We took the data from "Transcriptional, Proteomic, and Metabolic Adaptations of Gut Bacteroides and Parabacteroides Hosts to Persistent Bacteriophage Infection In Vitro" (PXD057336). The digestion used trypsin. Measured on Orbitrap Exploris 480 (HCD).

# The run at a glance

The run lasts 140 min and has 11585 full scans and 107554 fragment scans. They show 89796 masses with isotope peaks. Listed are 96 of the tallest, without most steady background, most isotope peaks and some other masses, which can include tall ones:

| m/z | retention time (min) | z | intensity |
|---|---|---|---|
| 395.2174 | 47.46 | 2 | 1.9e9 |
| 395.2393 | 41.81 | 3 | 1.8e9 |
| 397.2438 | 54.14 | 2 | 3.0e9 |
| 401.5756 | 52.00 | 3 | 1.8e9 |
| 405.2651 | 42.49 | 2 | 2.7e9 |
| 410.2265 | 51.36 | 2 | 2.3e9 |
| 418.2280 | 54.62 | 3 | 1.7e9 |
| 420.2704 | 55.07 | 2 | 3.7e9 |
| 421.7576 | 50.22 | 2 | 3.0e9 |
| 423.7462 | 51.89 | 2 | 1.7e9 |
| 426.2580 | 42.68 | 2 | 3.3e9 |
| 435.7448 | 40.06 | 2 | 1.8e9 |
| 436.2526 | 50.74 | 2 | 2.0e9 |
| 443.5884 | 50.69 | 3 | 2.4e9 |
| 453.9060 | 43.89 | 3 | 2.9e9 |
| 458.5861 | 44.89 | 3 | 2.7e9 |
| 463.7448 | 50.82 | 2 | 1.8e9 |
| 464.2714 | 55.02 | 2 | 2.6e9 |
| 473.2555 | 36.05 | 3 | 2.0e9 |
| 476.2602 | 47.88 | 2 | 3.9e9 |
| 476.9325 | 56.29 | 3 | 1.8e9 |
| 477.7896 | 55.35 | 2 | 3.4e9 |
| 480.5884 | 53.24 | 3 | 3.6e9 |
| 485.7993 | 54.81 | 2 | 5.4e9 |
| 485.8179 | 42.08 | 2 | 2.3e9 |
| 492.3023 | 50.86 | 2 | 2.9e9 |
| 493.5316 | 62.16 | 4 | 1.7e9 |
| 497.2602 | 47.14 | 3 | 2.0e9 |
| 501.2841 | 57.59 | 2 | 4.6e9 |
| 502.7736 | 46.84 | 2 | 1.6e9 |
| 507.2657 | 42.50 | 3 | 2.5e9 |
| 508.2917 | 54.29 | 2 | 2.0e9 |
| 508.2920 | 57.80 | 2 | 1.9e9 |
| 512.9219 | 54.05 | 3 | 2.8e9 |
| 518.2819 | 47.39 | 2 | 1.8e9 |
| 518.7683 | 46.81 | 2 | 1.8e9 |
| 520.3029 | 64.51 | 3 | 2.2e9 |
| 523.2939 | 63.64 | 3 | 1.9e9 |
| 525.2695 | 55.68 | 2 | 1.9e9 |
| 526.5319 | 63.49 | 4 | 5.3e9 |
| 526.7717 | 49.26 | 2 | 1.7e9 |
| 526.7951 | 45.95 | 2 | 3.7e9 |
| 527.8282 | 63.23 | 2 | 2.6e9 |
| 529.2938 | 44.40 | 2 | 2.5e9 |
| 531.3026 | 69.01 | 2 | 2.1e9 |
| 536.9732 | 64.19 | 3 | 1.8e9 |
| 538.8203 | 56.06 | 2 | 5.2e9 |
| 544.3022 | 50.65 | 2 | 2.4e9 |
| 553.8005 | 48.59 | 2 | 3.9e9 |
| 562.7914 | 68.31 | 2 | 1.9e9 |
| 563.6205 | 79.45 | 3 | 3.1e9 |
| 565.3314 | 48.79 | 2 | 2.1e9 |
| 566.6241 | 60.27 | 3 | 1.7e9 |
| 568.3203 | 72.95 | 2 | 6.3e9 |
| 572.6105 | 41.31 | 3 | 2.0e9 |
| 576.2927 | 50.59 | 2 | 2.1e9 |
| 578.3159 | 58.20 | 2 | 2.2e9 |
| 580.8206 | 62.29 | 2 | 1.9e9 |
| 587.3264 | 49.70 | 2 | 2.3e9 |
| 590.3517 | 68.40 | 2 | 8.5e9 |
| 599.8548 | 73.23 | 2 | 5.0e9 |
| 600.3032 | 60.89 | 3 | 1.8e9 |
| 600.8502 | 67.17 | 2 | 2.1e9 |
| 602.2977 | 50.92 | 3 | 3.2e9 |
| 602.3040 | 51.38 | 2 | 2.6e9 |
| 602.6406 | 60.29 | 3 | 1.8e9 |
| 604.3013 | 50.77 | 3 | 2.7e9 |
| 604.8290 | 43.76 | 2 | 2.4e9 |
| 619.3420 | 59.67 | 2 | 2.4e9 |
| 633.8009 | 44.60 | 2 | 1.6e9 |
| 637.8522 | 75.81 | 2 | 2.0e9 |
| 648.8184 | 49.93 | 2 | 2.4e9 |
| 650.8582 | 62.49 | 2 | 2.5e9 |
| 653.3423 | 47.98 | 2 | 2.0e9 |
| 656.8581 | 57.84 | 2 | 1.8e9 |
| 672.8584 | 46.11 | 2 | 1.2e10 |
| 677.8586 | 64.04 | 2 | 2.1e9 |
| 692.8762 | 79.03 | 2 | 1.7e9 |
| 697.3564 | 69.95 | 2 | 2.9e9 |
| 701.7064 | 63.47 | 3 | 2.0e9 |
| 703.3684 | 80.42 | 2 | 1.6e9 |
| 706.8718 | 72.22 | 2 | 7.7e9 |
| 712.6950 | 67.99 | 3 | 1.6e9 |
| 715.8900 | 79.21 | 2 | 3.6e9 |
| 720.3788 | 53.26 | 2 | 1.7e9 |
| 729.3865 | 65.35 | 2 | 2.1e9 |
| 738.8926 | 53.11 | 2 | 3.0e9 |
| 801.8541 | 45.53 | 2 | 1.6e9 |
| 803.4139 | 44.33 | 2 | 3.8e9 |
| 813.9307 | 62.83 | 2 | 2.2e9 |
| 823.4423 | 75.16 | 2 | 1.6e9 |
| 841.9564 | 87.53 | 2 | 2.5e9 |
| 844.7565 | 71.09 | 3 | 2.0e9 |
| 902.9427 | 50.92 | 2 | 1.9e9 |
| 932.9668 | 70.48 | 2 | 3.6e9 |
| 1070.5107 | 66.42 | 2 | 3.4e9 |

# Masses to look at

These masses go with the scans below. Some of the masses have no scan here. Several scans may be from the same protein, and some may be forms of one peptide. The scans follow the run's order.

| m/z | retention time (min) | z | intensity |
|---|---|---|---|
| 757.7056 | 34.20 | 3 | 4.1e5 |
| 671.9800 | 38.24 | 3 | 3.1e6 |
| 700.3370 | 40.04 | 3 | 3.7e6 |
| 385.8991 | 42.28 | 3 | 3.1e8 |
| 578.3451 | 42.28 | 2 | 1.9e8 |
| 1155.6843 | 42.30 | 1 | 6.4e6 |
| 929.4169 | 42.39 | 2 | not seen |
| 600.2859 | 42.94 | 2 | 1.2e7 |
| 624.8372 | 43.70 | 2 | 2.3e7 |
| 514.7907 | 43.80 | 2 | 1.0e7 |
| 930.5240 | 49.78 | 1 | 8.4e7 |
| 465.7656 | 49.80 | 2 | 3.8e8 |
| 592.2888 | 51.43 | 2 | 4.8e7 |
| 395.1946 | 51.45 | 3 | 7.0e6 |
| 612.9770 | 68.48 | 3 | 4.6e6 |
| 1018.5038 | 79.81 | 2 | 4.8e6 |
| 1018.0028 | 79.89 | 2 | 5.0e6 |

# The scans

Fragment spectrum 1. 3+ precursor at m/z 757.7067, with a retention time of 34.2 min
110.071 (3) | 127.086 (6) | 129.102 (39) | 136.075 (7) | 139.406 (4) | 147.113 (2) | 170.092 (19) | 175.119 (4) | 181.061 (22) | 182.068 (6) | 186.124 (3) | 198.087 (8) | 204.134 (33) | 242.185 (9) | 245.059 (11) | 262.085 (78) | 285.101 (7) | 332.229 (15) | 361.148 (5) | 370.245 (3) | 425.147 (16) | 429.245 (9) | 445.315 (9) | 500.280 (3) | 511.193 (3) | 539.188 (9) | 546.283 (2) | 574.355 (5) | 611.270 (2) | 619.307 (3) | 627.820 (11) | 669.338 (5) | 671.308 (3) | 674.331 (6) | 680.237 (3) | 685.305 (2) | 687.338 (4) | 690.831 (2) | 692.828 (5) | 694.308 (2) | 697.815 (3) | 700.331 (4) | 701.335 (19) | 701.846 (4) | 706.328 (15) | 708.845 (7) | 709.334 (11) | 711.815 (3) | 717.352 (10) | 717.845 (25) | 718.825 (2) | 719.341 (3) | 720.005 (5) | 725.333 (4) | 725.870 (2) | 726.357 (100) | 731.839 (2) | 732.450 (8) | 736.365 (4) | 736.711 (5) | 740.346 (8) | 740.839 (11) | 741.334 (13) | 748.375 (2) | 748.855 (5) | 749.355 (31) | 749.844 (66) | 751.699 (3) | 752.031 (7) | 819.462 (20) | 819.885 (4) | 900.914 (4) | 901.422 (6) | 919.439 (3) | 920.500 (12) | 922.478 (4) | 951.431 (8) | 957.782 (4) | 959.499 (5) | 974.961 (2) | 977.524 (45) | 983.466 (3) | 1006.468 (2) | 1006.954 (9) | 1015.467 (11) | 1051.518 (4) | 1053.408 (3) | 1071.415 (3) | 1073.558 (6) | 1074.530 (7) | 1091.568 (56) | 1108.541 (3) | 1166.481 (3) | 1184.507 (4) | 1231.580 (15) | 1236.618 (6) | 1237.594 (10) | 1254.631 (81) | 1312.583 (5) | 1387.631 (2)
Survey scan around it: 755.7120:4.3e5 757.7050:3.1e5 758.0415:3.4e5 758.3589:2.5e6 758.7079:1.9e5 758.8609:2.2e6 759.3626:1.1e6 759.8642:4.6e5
Proposed peptides:
#1 IKQTYGNGETQEGTQSM[+15.9949]VKR	fairly high, 90%
Source protein: DUF4878 domain-containing protein (DWX27_06975, A0A3E4KR69, Bacteroides intestinalis)
Ion assignments:
ion	m/z
Y immonium	136.075
y1	175.119
b2	242.185
b3	370.245
y13-NH3 2+	725.333
parent-H2O 3+	751.699
parent-NH3 3+	752.031
y16 2+	900.914
y16 2+ isotope	901.422
y17-CH4SO 2+	919.439
y8	922.478
y17 2+	951.431
y18-CH4SO 2+	983.466
y18-H2O 2+	1006.468
y18-NH3 2+	1006.954
y18 2+	1015.467
y9	1051.518
b10-H2O	1074.530
Further peaks fit a co-eluting peptide: NM[+15.9949]YNGTSGTELKGK, charge 2, m/z 758.36; its peaks: y1 147.113, y2 204.134, b2 262.085, y3 332.229, b3 425.147, y4 445.315, b4 539.188, y5 574.355, y8 819.462, y9 920.500, y10 977.524, y11 1091.568, y12 1254.631, b12 1312.583

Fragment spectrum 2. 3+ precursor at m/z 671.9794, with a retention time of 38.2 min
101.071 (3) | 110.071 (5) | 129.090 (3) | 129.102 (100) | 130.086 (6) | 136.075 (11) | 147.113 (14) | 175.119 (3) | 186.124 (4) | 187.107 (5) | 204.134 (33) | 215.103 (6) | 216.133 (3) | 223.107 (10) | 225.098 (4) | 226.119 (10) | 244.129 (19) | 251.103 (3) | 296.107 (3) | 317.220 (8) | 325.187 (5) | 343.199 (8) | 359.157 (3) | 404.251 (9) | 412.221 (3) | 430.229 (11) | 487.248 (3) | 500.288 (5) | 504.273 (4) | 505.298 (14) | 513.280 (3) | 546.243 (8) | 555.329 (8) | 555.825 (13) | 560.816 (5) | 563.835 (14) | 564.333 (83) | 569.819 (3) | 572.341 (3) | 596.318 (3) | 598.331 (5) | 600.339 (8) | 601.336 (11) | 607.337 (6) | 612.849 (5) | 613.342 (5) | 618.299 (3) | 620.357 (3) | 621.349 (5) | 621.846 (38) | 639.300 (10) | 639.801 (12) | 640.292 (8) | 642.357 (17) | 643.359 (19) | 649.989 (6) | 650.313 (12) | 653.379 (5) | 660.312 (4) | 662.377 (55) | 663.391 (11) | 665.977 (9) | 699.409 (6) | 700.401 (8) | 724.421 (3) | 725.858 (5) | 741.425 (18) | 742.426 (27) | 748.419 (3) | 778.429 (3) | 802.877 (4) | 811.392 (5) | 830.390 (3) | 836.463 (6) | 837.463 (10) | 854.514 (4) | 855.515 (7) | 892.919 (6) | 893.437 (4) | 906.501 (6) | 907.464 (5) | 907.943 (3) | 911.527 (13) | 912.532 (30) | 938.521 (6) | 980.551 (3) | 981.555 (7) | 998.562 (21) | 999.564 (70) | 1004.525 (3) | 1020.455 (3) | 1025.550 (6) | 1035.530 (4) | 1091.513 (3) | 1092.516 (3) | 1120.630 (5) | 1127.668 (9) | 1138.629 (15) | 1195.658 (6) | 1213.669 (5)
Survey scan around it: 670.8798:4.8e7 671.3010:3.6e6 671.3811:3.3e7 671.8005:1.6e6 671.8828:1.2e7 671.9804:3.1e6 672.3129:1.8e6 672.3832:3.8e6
Proposed peptides:
#1 QTYGNGETQEGTQSMVKR	fairly high, 90%
Source protein: DUF4878 domain-containing protein (DWX27_06975, A0A3E4KR69, Bacteroides intestinalis)
Ion assignments:
ion	m/z
a1	101.071
Y immonium	136.075
y1	175.119
y5	620.357
parent-H2O 3+	665.977
y13 2+	725.858
y6	748.419
y15-NH3 2+	802.877
y15 2+	811.392
y16 2+	892.919
y9	1035.530
Further peaks fit a co-eluting peptide: VDKSGIVHTSIGK, charge 2, m/z 670.88; its peaks: y1 147.113, y2 204.134, b2 215.103, y3 317.220, b3 343.199, y4 404.251, b4 430.229, y5 505.298, b6 600.339, y6 642.357, b7 699.409, y7 741.425, b8 836.463, y8 854.514, y10 998.562

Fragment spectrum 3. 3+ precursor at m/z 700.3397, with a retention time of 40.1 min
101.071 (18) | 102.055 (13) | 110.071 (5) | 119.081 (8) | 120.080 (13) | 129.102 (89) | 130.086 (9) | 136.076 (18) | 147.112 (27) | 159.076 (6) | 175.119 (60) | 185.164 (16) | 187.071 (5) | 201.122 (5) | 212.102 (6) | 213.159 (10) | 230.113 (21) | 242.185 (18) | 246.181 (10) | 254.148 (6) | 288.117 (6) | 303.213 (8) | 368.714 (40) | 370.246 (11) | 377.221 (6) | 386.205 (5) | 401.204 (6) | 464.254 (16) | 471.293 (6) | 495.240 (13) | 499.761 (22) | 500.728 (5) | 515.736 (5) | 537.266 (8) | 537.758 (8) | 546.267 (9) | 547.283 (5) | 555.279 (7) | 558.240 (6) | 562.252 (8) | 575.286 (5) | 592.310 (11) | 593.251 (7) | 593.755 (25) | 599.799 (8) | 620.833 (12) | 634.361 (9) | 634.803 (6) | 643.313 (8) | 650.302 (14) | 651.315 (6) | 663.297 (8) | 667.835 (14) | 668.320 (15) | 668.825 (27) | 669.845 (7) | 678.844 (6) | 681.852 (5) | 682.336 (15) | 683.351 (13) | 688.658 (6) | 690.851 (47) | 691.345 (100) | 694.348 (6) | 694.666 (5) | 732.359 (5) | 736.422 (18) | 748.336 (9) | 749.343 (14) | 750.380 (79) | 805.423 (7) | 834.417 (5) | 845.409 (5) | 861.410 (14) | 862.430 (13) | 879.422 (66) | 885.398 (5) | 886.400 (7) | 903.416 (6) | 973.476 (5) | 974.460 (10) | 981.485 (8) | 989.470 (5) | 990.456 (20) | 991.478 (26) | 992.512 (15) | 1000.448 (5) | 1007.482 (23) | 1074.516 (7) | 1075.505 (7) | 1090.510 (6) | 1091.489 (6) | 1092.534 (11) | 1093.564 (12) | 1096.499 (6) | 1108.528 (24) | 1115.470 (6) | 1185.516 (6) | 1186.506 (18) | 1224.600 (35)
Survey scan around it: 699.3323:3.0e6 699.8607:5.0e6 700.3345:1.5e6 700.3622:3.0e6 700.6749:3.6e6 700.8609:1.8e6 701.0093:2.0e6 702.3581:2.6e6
Relative to scan 1, this peptide measures about 172.10 Da lighter. Recurring here: scan 1's b2 and b3. Moved by the same mass: that scan's y8 to 750.380 (y7 here), y9 to 879.422 (y8 here).
Proposed peptides:
#1 IKQTYGNGETQEGTQSMVK	high, 99%
Source protein: DUF4878 domain-containing protein (DWX27_06975, A0A3E4KR69, Bacteroides intestinalis)
Ion assignments:
ion	m/z
Q immonium	101.071
E immonium	102.055
y1-H2O	129.102
y1-NH3	130.086
Y immonium	136.076
y1	147.112
b2	242.185
y2	246.181
GET internal	288.117
b3	370.246
y3	377.221
y4	464.254
b4	471.293
y9-H2O 2+	495.240
b10-H2O 2+	537.758
y5-NH3	575.286
y5	592.310
b5	634.361
parent-NH3 3+	694.666
y7	750.380
b7	805.423
b8-NH3	845.409
y8-H2O	861.410
b8	862.430
y8	879.422
b9-H2O	973.476
b9-NH3	974.460
y9-H2O	989.470
y9-NH3	990.456
b9	991.478
y9	1007.482
b10-H2O	1074.516
b10-NH3	1075.505
y10-H2O	1090.510
y10-NH3	1091.489
b10	1092.534
y10	1108.528
Further peaks fit a co-eluting peptide: LSAEFDNYRKR, charge 2, m/z 699.86; its peaks: y1 175.119, b2 201.122, y2 303.213, b4 401.204, b6 663.297, y5 736.422, b9 1096.499, b10 1224.600

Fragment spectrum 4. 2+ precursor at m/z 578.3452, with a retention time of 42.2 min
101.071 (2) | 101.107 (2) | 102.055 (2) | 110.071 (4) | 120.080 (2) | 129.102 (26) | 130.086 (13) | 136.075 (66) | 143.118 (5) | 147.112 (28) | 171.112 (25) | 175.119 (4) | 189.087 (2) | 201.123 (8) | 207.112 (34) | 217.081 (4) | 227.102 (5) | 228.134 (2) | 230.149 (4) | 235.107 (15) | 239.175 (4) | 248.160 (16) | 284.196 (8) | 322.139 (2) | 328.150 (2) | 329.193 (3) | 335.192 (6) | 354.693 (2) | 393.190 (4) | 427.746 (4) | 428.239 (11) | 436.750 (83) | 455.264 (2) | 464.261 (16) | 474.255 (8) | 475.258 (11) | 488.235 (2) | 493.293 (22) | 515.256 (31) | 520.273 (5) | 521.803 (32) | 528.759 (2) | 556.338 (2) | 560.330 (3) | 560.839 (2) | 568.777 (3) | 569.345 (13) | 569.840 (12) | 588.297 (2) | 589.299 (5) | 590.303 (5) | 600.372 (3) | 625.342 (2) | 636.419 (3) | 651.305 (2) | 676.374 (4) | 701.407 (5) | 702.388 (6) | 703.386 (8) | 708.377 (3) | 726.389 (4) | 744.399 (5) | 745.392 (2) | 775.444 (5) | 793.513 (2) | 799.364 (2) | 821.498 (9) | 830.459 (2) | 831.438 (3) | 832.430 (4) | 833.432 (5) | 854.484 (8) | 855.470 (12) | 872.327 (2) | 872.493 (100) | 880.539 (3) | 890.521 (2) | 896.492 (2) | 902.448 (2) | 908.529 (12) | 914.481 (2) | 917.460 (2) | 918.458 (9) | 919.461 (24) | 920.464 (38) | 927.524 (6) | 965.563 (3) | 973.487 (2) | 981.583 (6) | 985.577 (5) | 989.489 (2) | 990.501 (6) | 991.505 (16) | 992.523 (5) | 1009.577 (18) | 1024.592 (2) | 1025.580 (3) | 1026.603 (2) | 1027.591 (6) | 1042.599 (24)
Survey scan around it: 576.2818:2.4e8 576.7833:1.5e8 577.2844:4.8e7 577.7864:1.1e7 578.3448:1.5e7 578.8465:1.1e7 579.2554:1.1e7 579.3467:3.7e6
Proposed peptides:
#1 IGLPVRGQSTK	high, 99%
Source protein: Small ribosomal subunit protein uS13 (rpsM, A0A139L2R9, Bacteroides intestinalis)
Ion assignments:
ion	m/z
Q immonium	101.071
K immonium	101.107
y1-H2O	129.102
y1-NH3	130.086
a2	143.118
y1	147.112
b2	171.112
ST internal	189.087
y2-H2O	230.149
y2	248.160
b3	284.196
y3	335.192
y8-H2O 2+	427.746
y8-NH3 2+	428.239
y8 2+	436.750
y9 2+	493.293
y5	520.273
y10 2+	521.803
parent-H2O 2+	569.345
PVRGQS internal	625.342
b6	636.419
y6	676.374
y7	775.444
b8	821.498
y8-H2O	854.484
y8-NH3	855.470
y8	872.493
a9	880.539
b9-H2O	890.521
b9	908.529
a10	981.583
y9	985.577
b10	1009.577
y10-H2O	1024.592
y10-NH3	1025.580
y10	1042.599

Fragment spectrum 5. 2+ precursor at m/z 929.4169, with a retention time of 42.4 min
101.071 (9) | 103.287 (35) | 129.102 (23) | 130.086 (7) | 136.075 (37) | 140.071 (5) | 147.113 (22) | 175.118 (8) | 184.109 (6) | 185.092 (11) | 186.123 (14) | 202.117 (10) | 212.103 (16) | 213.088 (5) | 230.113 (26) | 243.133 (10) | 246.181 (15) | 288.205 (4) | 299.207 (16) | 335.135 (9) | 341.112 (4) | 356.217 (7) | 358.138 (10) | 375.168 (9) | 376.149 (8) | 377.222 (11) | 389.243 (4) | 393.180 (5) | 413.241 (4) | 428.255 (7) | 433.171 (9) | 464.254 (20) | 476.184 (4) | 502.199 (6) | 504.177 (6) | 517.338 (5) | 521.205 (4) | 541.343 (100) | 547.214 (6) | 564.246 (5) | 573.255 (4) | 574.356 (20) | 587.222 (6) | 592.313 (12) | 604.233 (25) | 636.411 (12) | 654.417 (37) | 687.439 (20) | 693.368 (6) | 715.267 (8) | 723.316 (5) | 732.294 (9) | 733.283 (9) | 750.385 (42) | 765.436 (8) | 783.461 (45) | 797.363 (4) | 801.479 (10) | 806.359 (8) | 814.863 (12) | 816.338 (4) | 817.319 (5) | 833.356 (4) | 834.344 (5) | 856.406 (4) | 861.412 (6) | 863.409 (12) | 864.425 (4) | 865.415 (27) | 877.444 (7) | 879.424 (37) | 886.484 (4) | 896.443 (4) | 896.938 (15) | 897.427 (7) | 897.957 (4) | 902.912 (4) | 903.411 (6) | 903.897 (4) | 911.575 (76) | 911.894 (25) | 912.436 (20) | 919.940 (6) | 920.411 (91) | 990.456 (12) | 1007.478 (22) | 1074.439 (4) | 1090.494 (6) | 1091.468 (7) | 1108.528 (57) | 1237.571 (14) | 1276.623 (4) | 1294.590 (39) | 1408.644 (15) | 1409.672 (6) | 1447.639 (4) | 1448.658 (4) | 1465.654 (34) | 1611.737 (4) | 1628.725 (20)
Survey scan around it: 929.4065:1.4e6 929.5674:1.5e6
Relative to scan 2, this peptide measures about 156.10 Da lighter. Shifted by that mass, divided by the ion's charge: that scan's y5 to 464.254 (y4 here), y6 to 592.313 (y5 here), y9 to 879.424 (y8 here), y16 2+ to 814.863 (y15 2+ here).
Proposed peptides:
#1 QTYGNGETQEGTQSMVK	high, 99%
Source protein: DUF4878 domain-containing protein (DWX27_06975, A0A3E4KR69, Bacteroides intestinalis)
Ion assignments:
ion	m/z
a1	101.071
y1-H2O	129.102
y1-NH3	130.086
Y immonium	136.075
y1	147.113
a2	202.117
b2-H2O	212.103
b2-NH3	213.088
b2	230.113
y2	246.181
YGN internal	335.135
GNGE internal	358.138
b3-H2O	375.168
b3-NH3	376.149
y3	377.222
b3	393.180
b4-NH3	433.171
y4	464.254
b5-NH3	547.214
b5	564.246
y5	592.313
b6-NH3	604.233
y6	693.368
b7-H2O	732.294
b7-NH3	733.283
y7	750.385
y15-NH3 2+	806.359
y15 2+	814.863
y8-H2O	861.412
y8	879.424
parent-H2O 2+	920.411
y9-NH3	990.456
y9	1007.478
y10	1108.528
y11	1237.571
y12	1294.590
y13	1408.644
y14-H2O	1447.639
y14	1465.654
y15	1628.725

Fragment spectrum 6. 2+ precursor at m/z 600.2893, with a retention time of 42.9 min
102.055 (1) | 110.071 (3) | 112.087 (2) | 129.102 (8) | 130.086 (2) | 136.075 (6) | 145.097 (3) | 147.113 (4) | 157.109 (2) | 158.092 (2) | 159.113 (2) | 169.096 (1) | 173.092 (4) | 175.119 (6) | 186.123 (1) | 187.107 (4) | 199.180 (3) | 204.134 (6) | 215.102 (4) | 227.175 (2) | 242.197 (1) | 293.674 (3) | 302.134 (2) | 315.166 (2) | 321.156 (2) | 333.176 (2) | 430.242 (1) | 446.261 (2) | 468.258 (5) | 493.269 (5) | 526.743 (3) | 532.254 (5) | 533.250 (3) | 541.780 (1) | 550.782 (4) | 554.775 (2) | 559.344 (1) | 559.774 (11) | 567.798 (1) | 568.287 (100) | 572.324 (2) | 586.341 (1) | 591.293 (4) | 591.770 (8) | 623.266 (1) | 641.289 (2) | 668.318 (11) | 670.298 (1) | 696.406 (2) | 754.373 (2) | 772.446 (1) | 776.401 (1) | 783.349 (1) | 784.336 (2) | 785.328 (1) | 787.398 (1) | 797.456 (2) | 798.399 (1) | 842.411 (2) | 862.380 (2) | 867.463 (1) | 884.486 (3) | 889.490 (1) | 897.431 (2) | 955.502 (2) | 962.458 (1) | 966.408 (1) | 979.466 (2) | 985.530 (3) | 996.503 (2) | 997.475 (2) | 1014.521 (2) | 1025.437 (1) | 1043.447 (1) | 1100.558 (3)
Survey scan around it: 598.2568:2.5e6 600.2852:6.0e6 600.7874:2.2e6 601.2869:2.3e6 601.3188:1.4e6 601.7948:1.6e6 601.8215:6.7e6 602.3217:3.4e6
Proposed peptides:
#1 RLM[+15.9949]DIGC[+57.0215]YR	high, 99%
Source protein: Small ribosomal subunit protein uS13 (rpsM, A0A139L2R9, Bacteroides intestinalis)
Ion assignments:
ion	m/z
R-NH3 immonium	112.087
Y immonium	136.075
y1-H2O	157.109
y1-NH3	158.092
y1	175.119
a2	242.197
y2-NH3	321.156
b4-CH4SO	468.258
b4	532.254
parent-CH4SO 2+	568.287
parent-H2O 2+	591.293
parent-NH3 2+	591.770
y5	668.318
y6	783.349
b7	862.380
y8-CH4SO	979.466
b8	1025.437
y8	1043.447

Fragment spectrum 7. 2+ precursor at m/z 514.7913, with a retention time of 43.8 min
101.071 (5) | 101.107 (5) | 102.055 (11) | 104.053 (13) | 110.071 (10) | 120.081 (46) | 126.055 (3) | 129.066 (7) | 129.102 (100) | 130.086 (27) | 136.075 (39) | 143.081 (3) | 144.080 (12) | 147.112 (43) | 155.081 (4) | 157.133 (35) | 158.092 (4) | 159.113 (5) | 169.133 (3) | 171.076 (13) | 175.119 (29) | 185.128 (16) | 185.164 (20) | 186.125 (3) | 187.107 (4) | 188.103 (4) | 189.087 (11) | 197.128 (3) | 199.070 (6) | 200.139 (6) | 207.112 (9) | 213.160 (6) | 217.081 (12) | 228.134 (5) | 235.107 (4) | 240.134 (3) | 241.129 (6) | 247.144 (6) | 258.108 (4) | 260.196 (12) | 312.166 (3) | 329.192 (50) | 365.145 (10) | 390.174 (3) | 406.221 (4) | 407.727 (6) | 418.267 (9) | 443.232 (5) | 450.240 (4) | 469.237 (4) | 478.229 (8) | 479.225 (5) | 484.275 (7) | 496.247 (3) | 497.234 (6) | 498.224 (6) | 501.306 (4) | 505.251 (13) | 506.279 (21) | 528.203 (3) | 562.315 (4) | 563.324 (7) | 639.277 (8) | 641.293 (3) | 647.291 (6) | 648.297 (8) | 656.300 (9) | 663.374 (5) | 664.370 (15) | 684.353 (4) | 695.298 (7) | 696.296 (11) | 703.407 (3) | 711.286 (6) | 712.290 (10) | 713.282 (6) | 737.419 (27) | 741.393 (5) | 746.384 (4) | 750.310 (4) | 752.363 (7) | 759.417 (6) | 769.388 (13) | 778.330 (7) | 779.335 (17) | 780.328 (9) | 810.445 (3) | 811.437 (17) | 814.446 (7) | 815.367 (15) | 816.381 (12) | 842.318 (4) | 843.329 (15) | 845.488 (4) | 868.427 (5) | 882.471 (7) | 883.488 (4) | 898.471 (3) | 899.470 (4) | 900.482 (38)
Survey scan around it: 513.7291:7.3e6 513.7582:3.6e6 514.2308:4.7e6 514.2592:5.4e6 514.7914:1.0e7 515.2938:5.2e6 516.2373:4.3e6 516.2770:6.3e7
Proposed peptides:
#1 KYSNYLIK	high, 99%
Source protein: DUF4878 domain-containing protein (DWX27_06975, A0A3E4KR69, Bacteroides intestinalis)
Ion assignments:
ion	m/z
a1	101.107
y1-H2O	129.102
y1-NH3	130.086
Y immonium	136.075
y1	147.112
y2	260.196
YSN internal	365.145
SNYL internal	478.229
parent-NH3 2+	506.279
b5-NH3	639.277
b5	656.300
y6	737.419
a6	741.393
b6-NH3	752.363
b6	769.388
b7	882.471
y7	900.482

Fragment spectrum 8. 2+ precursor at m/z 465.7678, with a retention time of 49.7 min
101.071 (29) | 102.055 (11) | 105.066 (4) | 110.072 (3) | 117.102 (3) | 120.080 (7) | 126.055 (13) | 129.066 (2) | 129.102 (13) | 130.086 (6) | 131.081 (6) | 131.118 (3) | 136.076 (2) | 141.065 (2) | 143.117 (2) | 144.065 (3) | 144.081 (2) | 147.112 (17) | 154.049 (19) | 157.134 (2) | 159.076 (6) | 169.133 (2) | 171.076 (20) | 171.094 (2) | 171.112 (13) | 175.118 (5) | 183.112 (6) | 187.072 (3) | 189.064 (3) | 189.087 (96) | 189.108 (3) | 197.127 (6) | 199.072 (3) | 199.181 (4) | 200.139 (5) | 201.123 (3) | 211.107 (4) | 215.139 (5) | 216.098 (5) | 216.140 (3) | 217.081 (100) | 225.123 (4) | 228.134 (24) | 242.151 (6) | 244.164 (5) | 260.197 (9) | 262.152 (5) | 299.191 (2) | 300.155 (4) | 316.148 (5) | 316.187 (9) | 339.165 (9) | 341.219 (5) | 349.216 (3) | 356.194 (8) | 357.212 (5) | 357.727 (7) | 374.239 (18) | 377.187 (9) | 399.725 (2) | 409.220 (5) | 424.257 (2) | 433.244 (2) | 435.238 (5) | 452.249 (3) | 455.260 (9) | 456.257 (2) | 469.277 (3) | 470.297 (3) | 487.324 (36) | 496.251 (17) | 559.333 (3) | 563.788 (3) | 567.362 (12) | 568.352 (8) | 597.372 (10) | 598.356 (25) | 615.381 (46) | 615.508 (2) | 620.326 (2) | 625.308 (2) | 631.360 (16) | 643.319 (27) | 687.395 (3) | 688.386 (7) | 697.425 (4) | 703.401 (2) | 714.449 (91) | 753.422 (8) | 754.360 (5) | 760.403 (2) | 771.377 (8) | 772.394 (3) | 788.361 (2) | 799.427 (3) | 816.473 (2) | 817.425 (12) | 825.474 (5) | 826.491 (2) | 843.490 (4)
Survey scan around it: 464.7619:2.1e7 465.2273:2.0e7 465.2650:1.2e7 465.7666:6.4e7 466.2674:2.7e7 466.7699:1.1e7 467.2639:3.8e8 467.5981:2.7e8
Proposed peptides:
#1 SEVQLNIK	high, 99%
Source protein: Small ribosomal subunit protein uS13 (rpsM, A0A139L2R9, Bacteroides intestinalis)
Ion assignments:
ion	m/z
Q immonium	101.071
E immonium	102.055
y1-H2O	129.102
y1-NH3	130.086
y1	147.112
a2	189.087
b2-H2O	199.072
VQ-CO internal	200.139
b2	217.081
VQ internal	228.134
QL internal	242.151
y4 2+	244.164
y2	260.197
b3	316.148
VQL internal	341.219
y6-NH3 2+	349.216
QLN internal	356.194
y3-NH3	357.212
y6 2+	357.727
y3	374.239
VQLN internal	455.260
QLNI internal	469.277
y4-NH3	470.297
y4	487.324
y5-NH3	598.356
y5	615.381
y6-NH3	697.425
y6	714.449
y7-H2O	825.474
y7	843.490
Further peaks fit a co-eluting peptide: ASQFSFSR, charge 2, m/z 465.23; its peaks: b2 159.076, y1 175.118, y2 262.152, y3 409.220, y4 496.251, y5 643.319, y6 771.377

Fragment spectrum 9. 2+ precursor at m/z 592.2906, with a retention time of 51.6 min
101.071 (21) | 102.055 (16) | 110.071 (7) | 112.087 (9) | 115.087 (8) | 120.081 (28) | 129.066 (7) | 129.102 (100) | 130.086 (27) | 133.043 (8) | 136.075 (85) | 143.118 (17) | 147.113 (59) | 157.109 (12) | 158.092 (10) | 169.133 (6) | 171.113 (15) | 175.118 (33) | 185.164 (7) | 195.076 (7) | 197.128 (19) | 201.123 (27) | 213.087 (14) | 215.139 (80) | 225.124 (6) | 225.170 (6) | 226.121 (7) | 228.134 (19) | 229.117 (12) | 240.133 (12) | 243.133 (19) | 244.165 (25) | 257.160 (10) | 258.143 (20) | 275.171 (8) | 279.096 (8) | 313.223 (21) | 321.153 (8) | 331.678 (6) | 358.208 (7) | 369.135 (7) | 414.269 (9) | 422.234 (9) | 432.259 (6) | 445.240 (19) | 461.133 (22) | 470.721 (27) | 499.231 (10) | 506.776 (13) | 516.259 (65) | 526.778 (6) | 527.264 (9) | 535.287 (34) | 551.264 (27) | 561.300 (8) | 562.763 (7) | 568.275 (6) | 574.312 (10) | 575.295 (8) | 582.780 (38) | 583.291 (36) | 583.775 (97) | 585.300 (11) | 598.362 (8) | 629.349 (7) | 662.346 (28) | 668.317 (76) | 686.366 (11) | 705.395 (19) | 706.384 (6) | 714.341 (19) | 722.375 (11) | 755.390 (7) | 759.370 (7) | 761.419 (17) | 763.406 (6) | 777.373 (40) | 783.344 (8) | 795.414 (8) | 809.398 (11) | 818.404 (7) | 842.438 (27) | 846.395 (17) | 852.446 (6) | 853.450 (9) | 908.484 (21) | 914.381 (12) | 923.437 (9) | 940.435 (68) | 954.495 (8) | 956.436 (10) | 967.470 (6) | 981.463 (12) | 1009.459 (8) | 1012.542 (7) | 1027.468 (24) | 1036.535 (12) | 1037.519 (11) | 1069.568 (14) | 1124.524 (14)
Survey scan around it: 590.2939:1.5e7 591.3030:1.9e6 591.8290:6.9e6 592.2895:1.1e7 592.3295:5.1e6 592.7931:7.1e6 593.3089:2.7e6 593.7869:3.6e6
Relative to scan 6, the neutral mass is about 16.00 Da lighter. The peaks in common include that scan's y1, y5 and y6. Shifted by that mass: scan 6's b4 to 516.259, b7 to 846.395, b8 to 1009.459, y8 to 1027.468.
Proposed peptides:
#1 RLMDIGC[+57.0215]YR	high, 99%
Source protein: Small ribosomal subunit protein uS13 (rpsM, A0A139L2R9, Bacteroides intestinalis)
Ion assignments:
ion	m/z
R-NH3 immonium	112.087
C(cam) immonium	133.043
Y immonium	136.075
y1-H2O	157.109
y1-NH3	158.092
y1	175.118
y2-NH3	321.153
b4-NH3	499.231
b4	516.259
parent-NH3 2+	583.775
b5	629.349
y5	668.317
b6	686.366
y6	783.344
a7	818.404
b7	846.395
y7	914.381
a8	981.463
b8	1009.459
y8	1027.468
Further peaks fit a co-eluting peptide: LGGIKEYFQK, charge 2, m/z 591.83; its peaks: y1 147.113, b2 171.113, b3 228.134, y2 275.171, y4 585.300, y5 714.341, b7 761.419, y6 842.438, b8 908.484, y8 1012.542, y9 1069.568

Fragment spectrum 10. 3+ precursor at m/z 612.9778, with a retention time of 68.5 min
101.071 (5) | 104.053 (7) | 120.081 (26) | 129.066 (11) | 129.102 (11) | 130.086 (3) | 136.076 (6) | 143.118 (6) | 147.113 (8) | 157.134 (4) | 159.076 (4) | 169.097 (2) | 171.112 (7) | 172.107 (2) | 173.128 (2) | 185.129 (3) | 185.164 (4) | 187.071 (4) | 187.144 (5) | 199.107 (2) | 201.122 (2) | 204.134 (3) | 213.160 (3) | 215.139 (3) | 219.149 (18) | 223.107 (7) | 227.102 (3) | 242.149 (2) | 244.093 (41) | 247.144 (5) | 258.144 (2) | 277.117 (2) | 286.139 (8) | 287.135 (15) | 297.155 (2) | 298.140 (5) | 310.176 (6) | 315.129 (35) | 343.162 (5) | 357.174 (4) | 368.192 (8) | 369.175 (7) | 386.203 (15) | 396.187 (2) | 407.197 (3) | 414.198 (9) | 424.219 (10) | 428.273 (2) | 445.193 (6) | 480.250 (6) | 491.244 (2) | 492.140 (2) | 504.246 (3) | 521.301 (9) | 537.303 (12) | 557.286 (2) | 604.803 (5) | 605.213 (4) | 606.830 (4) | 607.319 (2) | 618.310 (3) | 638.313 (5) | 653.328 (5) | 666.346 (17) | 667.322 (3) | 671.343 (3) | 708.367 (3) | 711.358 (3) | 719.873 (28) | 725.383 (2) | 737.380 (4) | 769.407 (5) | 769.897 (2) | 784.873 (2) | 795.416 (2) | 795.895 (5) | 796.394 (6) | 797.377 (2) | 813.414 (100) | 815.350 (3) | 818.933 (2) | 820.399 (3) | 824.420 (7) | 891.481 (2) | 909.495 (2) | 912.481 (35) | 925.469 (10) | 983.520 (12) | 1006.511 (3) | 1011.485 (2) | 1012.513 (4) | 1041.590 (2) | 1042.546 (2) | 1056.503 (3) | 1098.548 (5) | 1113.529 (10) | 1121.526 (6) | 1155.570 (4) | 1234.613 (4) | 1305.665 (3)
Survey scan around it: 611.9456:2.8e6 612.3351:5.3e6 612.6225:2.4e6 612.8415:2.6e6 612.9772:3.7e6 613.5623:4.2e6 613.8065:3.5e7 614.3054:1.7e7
Proposed peptides:
#1 FVDGIALDDSETADKLK	fairly high, 90%
Source protein: DUF4878 domain-containing protein (DWX27_06975, A0A3E4KR69, Bacteroides intestinalis)
Ion assignments:
ion	m/z
F immonium	120.081
y1-H2O	129.102
y1-NH3	130.086
y1	147.113
a2	219.149
GIA internal	242.149
b2	247.144
DGI internal	286.139
DGIA internal	357.174
y12 2+	653.328
y15 2+	795.895
y15 2+ isotope	796.394
b8-H2O	813.414
y8	891.481
y9	1006.511
y10	1121.526
y11	1234.613
y12	1305.665
Further peaks fit a co-eluting peptide: IGMTSVFSAEGK, charge 2, m/z 613.81; its peaks: b2 171.112, y2 204.134, y5 491.244, y6 638.313, y7 737.380, y10 1056.503, y11 1113.529

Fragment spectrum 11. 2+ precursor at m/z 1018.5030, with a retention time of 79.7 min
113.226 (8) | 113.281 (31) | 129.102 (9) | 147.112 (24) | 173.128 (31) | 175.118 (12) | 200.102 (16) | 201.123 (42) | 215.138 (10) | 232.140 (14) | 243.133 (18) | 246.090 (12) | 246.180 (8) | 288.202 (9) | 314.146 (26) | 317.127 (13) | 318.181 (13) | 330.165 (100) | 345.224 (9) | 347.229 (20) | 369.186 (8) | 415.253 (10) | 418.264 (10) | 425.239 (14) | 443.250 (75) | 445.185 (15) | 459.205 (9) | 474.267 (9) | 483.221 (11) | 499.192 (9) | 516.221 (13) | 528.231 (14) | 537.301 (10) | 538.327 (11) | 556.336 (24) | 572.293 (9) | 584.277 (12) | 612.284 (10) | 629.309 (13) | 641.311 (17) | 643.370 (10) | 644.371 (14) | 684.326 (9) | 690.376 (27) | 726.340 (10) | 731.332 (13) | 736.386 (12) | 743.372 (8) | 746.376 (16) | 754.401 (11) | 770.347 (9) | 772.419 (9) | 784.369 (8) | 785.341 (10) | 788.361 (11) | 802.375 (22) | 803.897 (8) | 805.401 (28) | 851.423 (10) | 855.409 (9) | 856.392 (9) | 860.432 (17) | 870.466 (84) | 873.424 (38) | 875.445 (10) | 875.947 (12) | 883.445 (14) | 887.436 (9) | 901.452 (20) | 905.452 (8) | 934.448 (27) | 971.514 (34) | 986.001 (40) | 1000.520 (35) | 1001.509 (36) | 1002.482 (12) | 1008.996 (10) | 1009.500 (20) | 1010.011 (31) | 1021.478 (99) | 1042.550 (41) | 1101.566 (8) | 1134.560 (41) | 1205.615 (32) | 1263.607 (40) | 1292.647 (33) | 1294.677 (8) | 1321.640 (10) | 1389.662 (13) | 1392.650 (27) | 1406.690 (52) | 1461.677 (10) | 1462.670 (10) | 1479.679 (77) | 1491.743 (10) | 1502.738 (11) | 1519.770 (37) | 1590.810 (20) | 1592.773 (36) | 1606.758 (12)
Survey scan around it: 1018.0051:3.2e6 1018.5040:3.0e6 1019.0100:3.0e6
Proposed peptides:
#1 SIEILSEEISEDGNTATVK isolated at M+1	low, 50%
#2 SIEIISEEISEDGNTATVK isolated at M+1	low, 50%
Source protein: DUF4878 domain-containing protein (DWX27_06975, A0A3E4KR69, Bacteroides intestinalis)
Ion assignments (best match):
ion	m/z
y1-H2O	129.102
y1	147.112
a2	173.128
b2	201.123
IE-CO internal	215.138
IE internal	243.133
y2	246.180
b3	330.165
y3	347.229
a4	415.253
y4	418.264
b4-H2O	425.239
b4	443.250
LSEE internal	459.205
b5-H2O	538.327
b5	556.336
b6	643.370
b6 isotope	644.371
y7	690.376
y14-H2O 2+	731.332
b7-H2O	754.401
y8	805.401
b8-H2O	883.445
b8	901.452
y9	934.448
parent-H2O 2+	1008.996
parent-NH3 2+	1009.500
y10	1021.478
b10	1101.566
y11	1134.560
y12	1263.607
y13	1392.650
y14-H2O	1461.677
y14-H2O isotope	1462.670
y14	1479.679
y15	1592.773

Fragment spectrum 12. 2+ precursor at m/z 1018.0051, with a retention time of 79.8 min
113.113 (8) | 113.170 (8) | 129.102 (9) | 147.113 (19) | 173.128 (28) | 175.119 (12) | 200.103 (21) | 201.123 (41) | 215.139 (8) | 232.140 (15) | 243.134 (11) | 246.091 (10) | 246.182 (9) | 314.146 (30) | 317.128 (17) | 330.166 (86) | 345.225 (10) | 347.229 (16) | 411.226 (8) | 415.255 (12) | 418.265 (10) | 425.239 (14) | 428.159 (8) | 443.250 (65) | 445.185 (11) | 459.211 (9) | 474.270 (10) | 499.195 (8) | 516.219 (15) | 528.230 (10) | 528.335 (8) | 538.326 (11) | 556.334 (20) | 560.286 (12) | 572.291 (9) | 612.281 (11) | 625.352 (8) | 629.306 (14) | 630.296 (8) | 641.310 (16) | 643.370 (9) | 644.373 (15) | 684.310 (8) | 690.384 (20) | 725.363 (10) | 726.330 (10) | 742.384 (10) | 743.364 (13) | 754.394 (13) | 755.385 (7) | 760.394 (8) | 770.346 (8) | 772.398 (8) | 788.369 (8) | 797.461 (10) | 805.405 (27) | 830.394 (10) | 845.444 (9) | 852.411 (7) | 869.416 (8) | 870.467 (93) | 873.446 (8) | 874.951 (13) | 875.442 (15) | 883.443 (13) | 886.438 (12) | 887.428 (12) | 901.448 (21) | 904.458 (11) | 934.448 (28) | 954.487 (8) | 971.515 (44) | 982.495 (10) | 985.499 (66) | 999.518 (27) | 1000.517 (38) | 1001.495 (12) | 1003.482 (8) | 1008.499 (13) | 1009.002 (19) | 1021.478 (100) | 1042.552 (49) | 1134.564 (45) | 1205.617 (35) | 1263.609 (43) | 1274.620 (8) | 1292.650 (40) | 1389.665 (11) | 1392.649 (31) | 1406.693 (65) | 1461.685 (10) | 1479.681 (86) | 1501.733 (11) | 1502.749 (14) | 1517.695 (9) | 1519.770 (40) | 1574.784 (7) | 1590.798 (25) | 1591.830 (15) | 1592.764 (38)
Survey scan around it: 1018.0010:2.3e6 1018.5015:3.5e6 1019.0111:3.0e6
Proposed peptides:
#1 SIEILSEEISEDGNTATVK	high, 98%
Source protein: DUF4878 domain-containing protein (DWX27_06975, A0A3E4KR69, Bacteroides intestinalis)
Ion assignments:
ion	m/z
y1-H2O	129.102
y1	147.113
a2	173.128
b2	201.123
IE-CO internal	215.139
IE internal	243.134
y2	246.182
b3	330.166
y3	347.229
a4	415.255
y4	418.265
b4-H2O	425.239
b4	443.250
y9-NH3 2+	459.211
a5	528.335
b5-H2O	538.326
b5	556.334
b6-H2O	625.352
b6	643.370
y7	690.384
b7-H2O	754.394
y8	805.405
b8-H2O	883.443
b8	901.448
y9	934.448
parent-H2O 2+	1009.002
y10	1021.478
y11	1134.564
y12	1263.609
y13	1392.649
y14	1479.681
y15	1592.764

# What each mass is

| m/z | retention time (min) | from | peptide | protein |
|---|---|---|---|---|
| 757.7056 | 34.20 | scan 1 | IKQTYGNGETQEGTQSM[+15.9949]VKR | DUF4878 domain-containing protein (A0A3E4KR69) |
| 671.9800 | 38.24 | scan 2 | QTYGNGETQEGTQSMVKR | DUF4878 domain-containing protein (A0A3E4KR69) |
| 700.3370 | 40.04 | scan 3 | IKQTYGNGETQEGTQSMVK | DUF4878 domain-containing protein (A0A3E4KR69) |
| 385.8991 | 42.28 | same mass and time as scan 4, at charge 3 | IGLPVRGQSTK | rpsM |
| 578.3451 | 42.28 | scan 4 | IGLPVRGQSTK | rpsM |
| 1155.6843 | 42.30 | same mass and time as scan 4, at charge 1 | IGLPVRGQSTK | rpsM |
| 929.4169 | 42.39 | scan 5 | QTYGNGETQEGTQSMVK | DUF4878 domain-containing protein (A0A3E4KR69) |
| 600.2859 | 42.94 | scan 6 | RLM[+15.9949]DIGC[+57.0215]YR | rpsM |
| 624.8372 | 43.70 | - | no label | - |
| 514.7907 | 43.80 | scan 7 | KYSNYLIK | DUF4878 domain-containing protein (A0A3E4KR69) |
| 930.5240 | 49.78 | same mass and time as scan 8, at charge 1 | SEVQLNIK | rpsM |
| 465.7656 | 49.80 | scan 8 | SEVQLNIK | rpsM |
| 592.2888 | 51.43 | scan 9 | RLMDIGC[+57.0215]YR | rpsM |
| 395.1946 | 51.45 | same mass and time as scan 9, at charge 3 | RLMDIGC[+57.0215]YR | rpsM |
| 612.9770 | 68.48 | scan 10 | FVDGIALDDSETADKLK | DUF4878 domain-containing protein (A0A3E4KR69) |
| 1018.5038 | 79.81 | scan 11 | SIEILSEEISEDGNTATVK isolated at M+1 (I or L uncertain) | DUF4878 domain-containing protein (A0A3E4KR69) |
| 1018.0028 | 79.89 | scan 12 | SIEILSEEISEDGNTATVK | DUF4878 domain-containing protein (A0A3E4KR69) |

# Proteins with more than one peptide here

- Scans 1, 2, 3, 5, 7, 10, 11 and 12: 7 peptides of DUF4878 domain-containing protein (DWX27_06975, A0A3E4KR69, Bacteroides intestinalis). These scans cover residues 32-39, 45-61 and 87-125 of its 135 residues.
- Scans 4, 6, 8 and 9: 3 peptides of Small ribosomal subunit protein uS13 (rpsM, A0A139L2R9, Bacteroides intestinalis). These scans cover residues 73-89 and 95-105 of its 126 residues.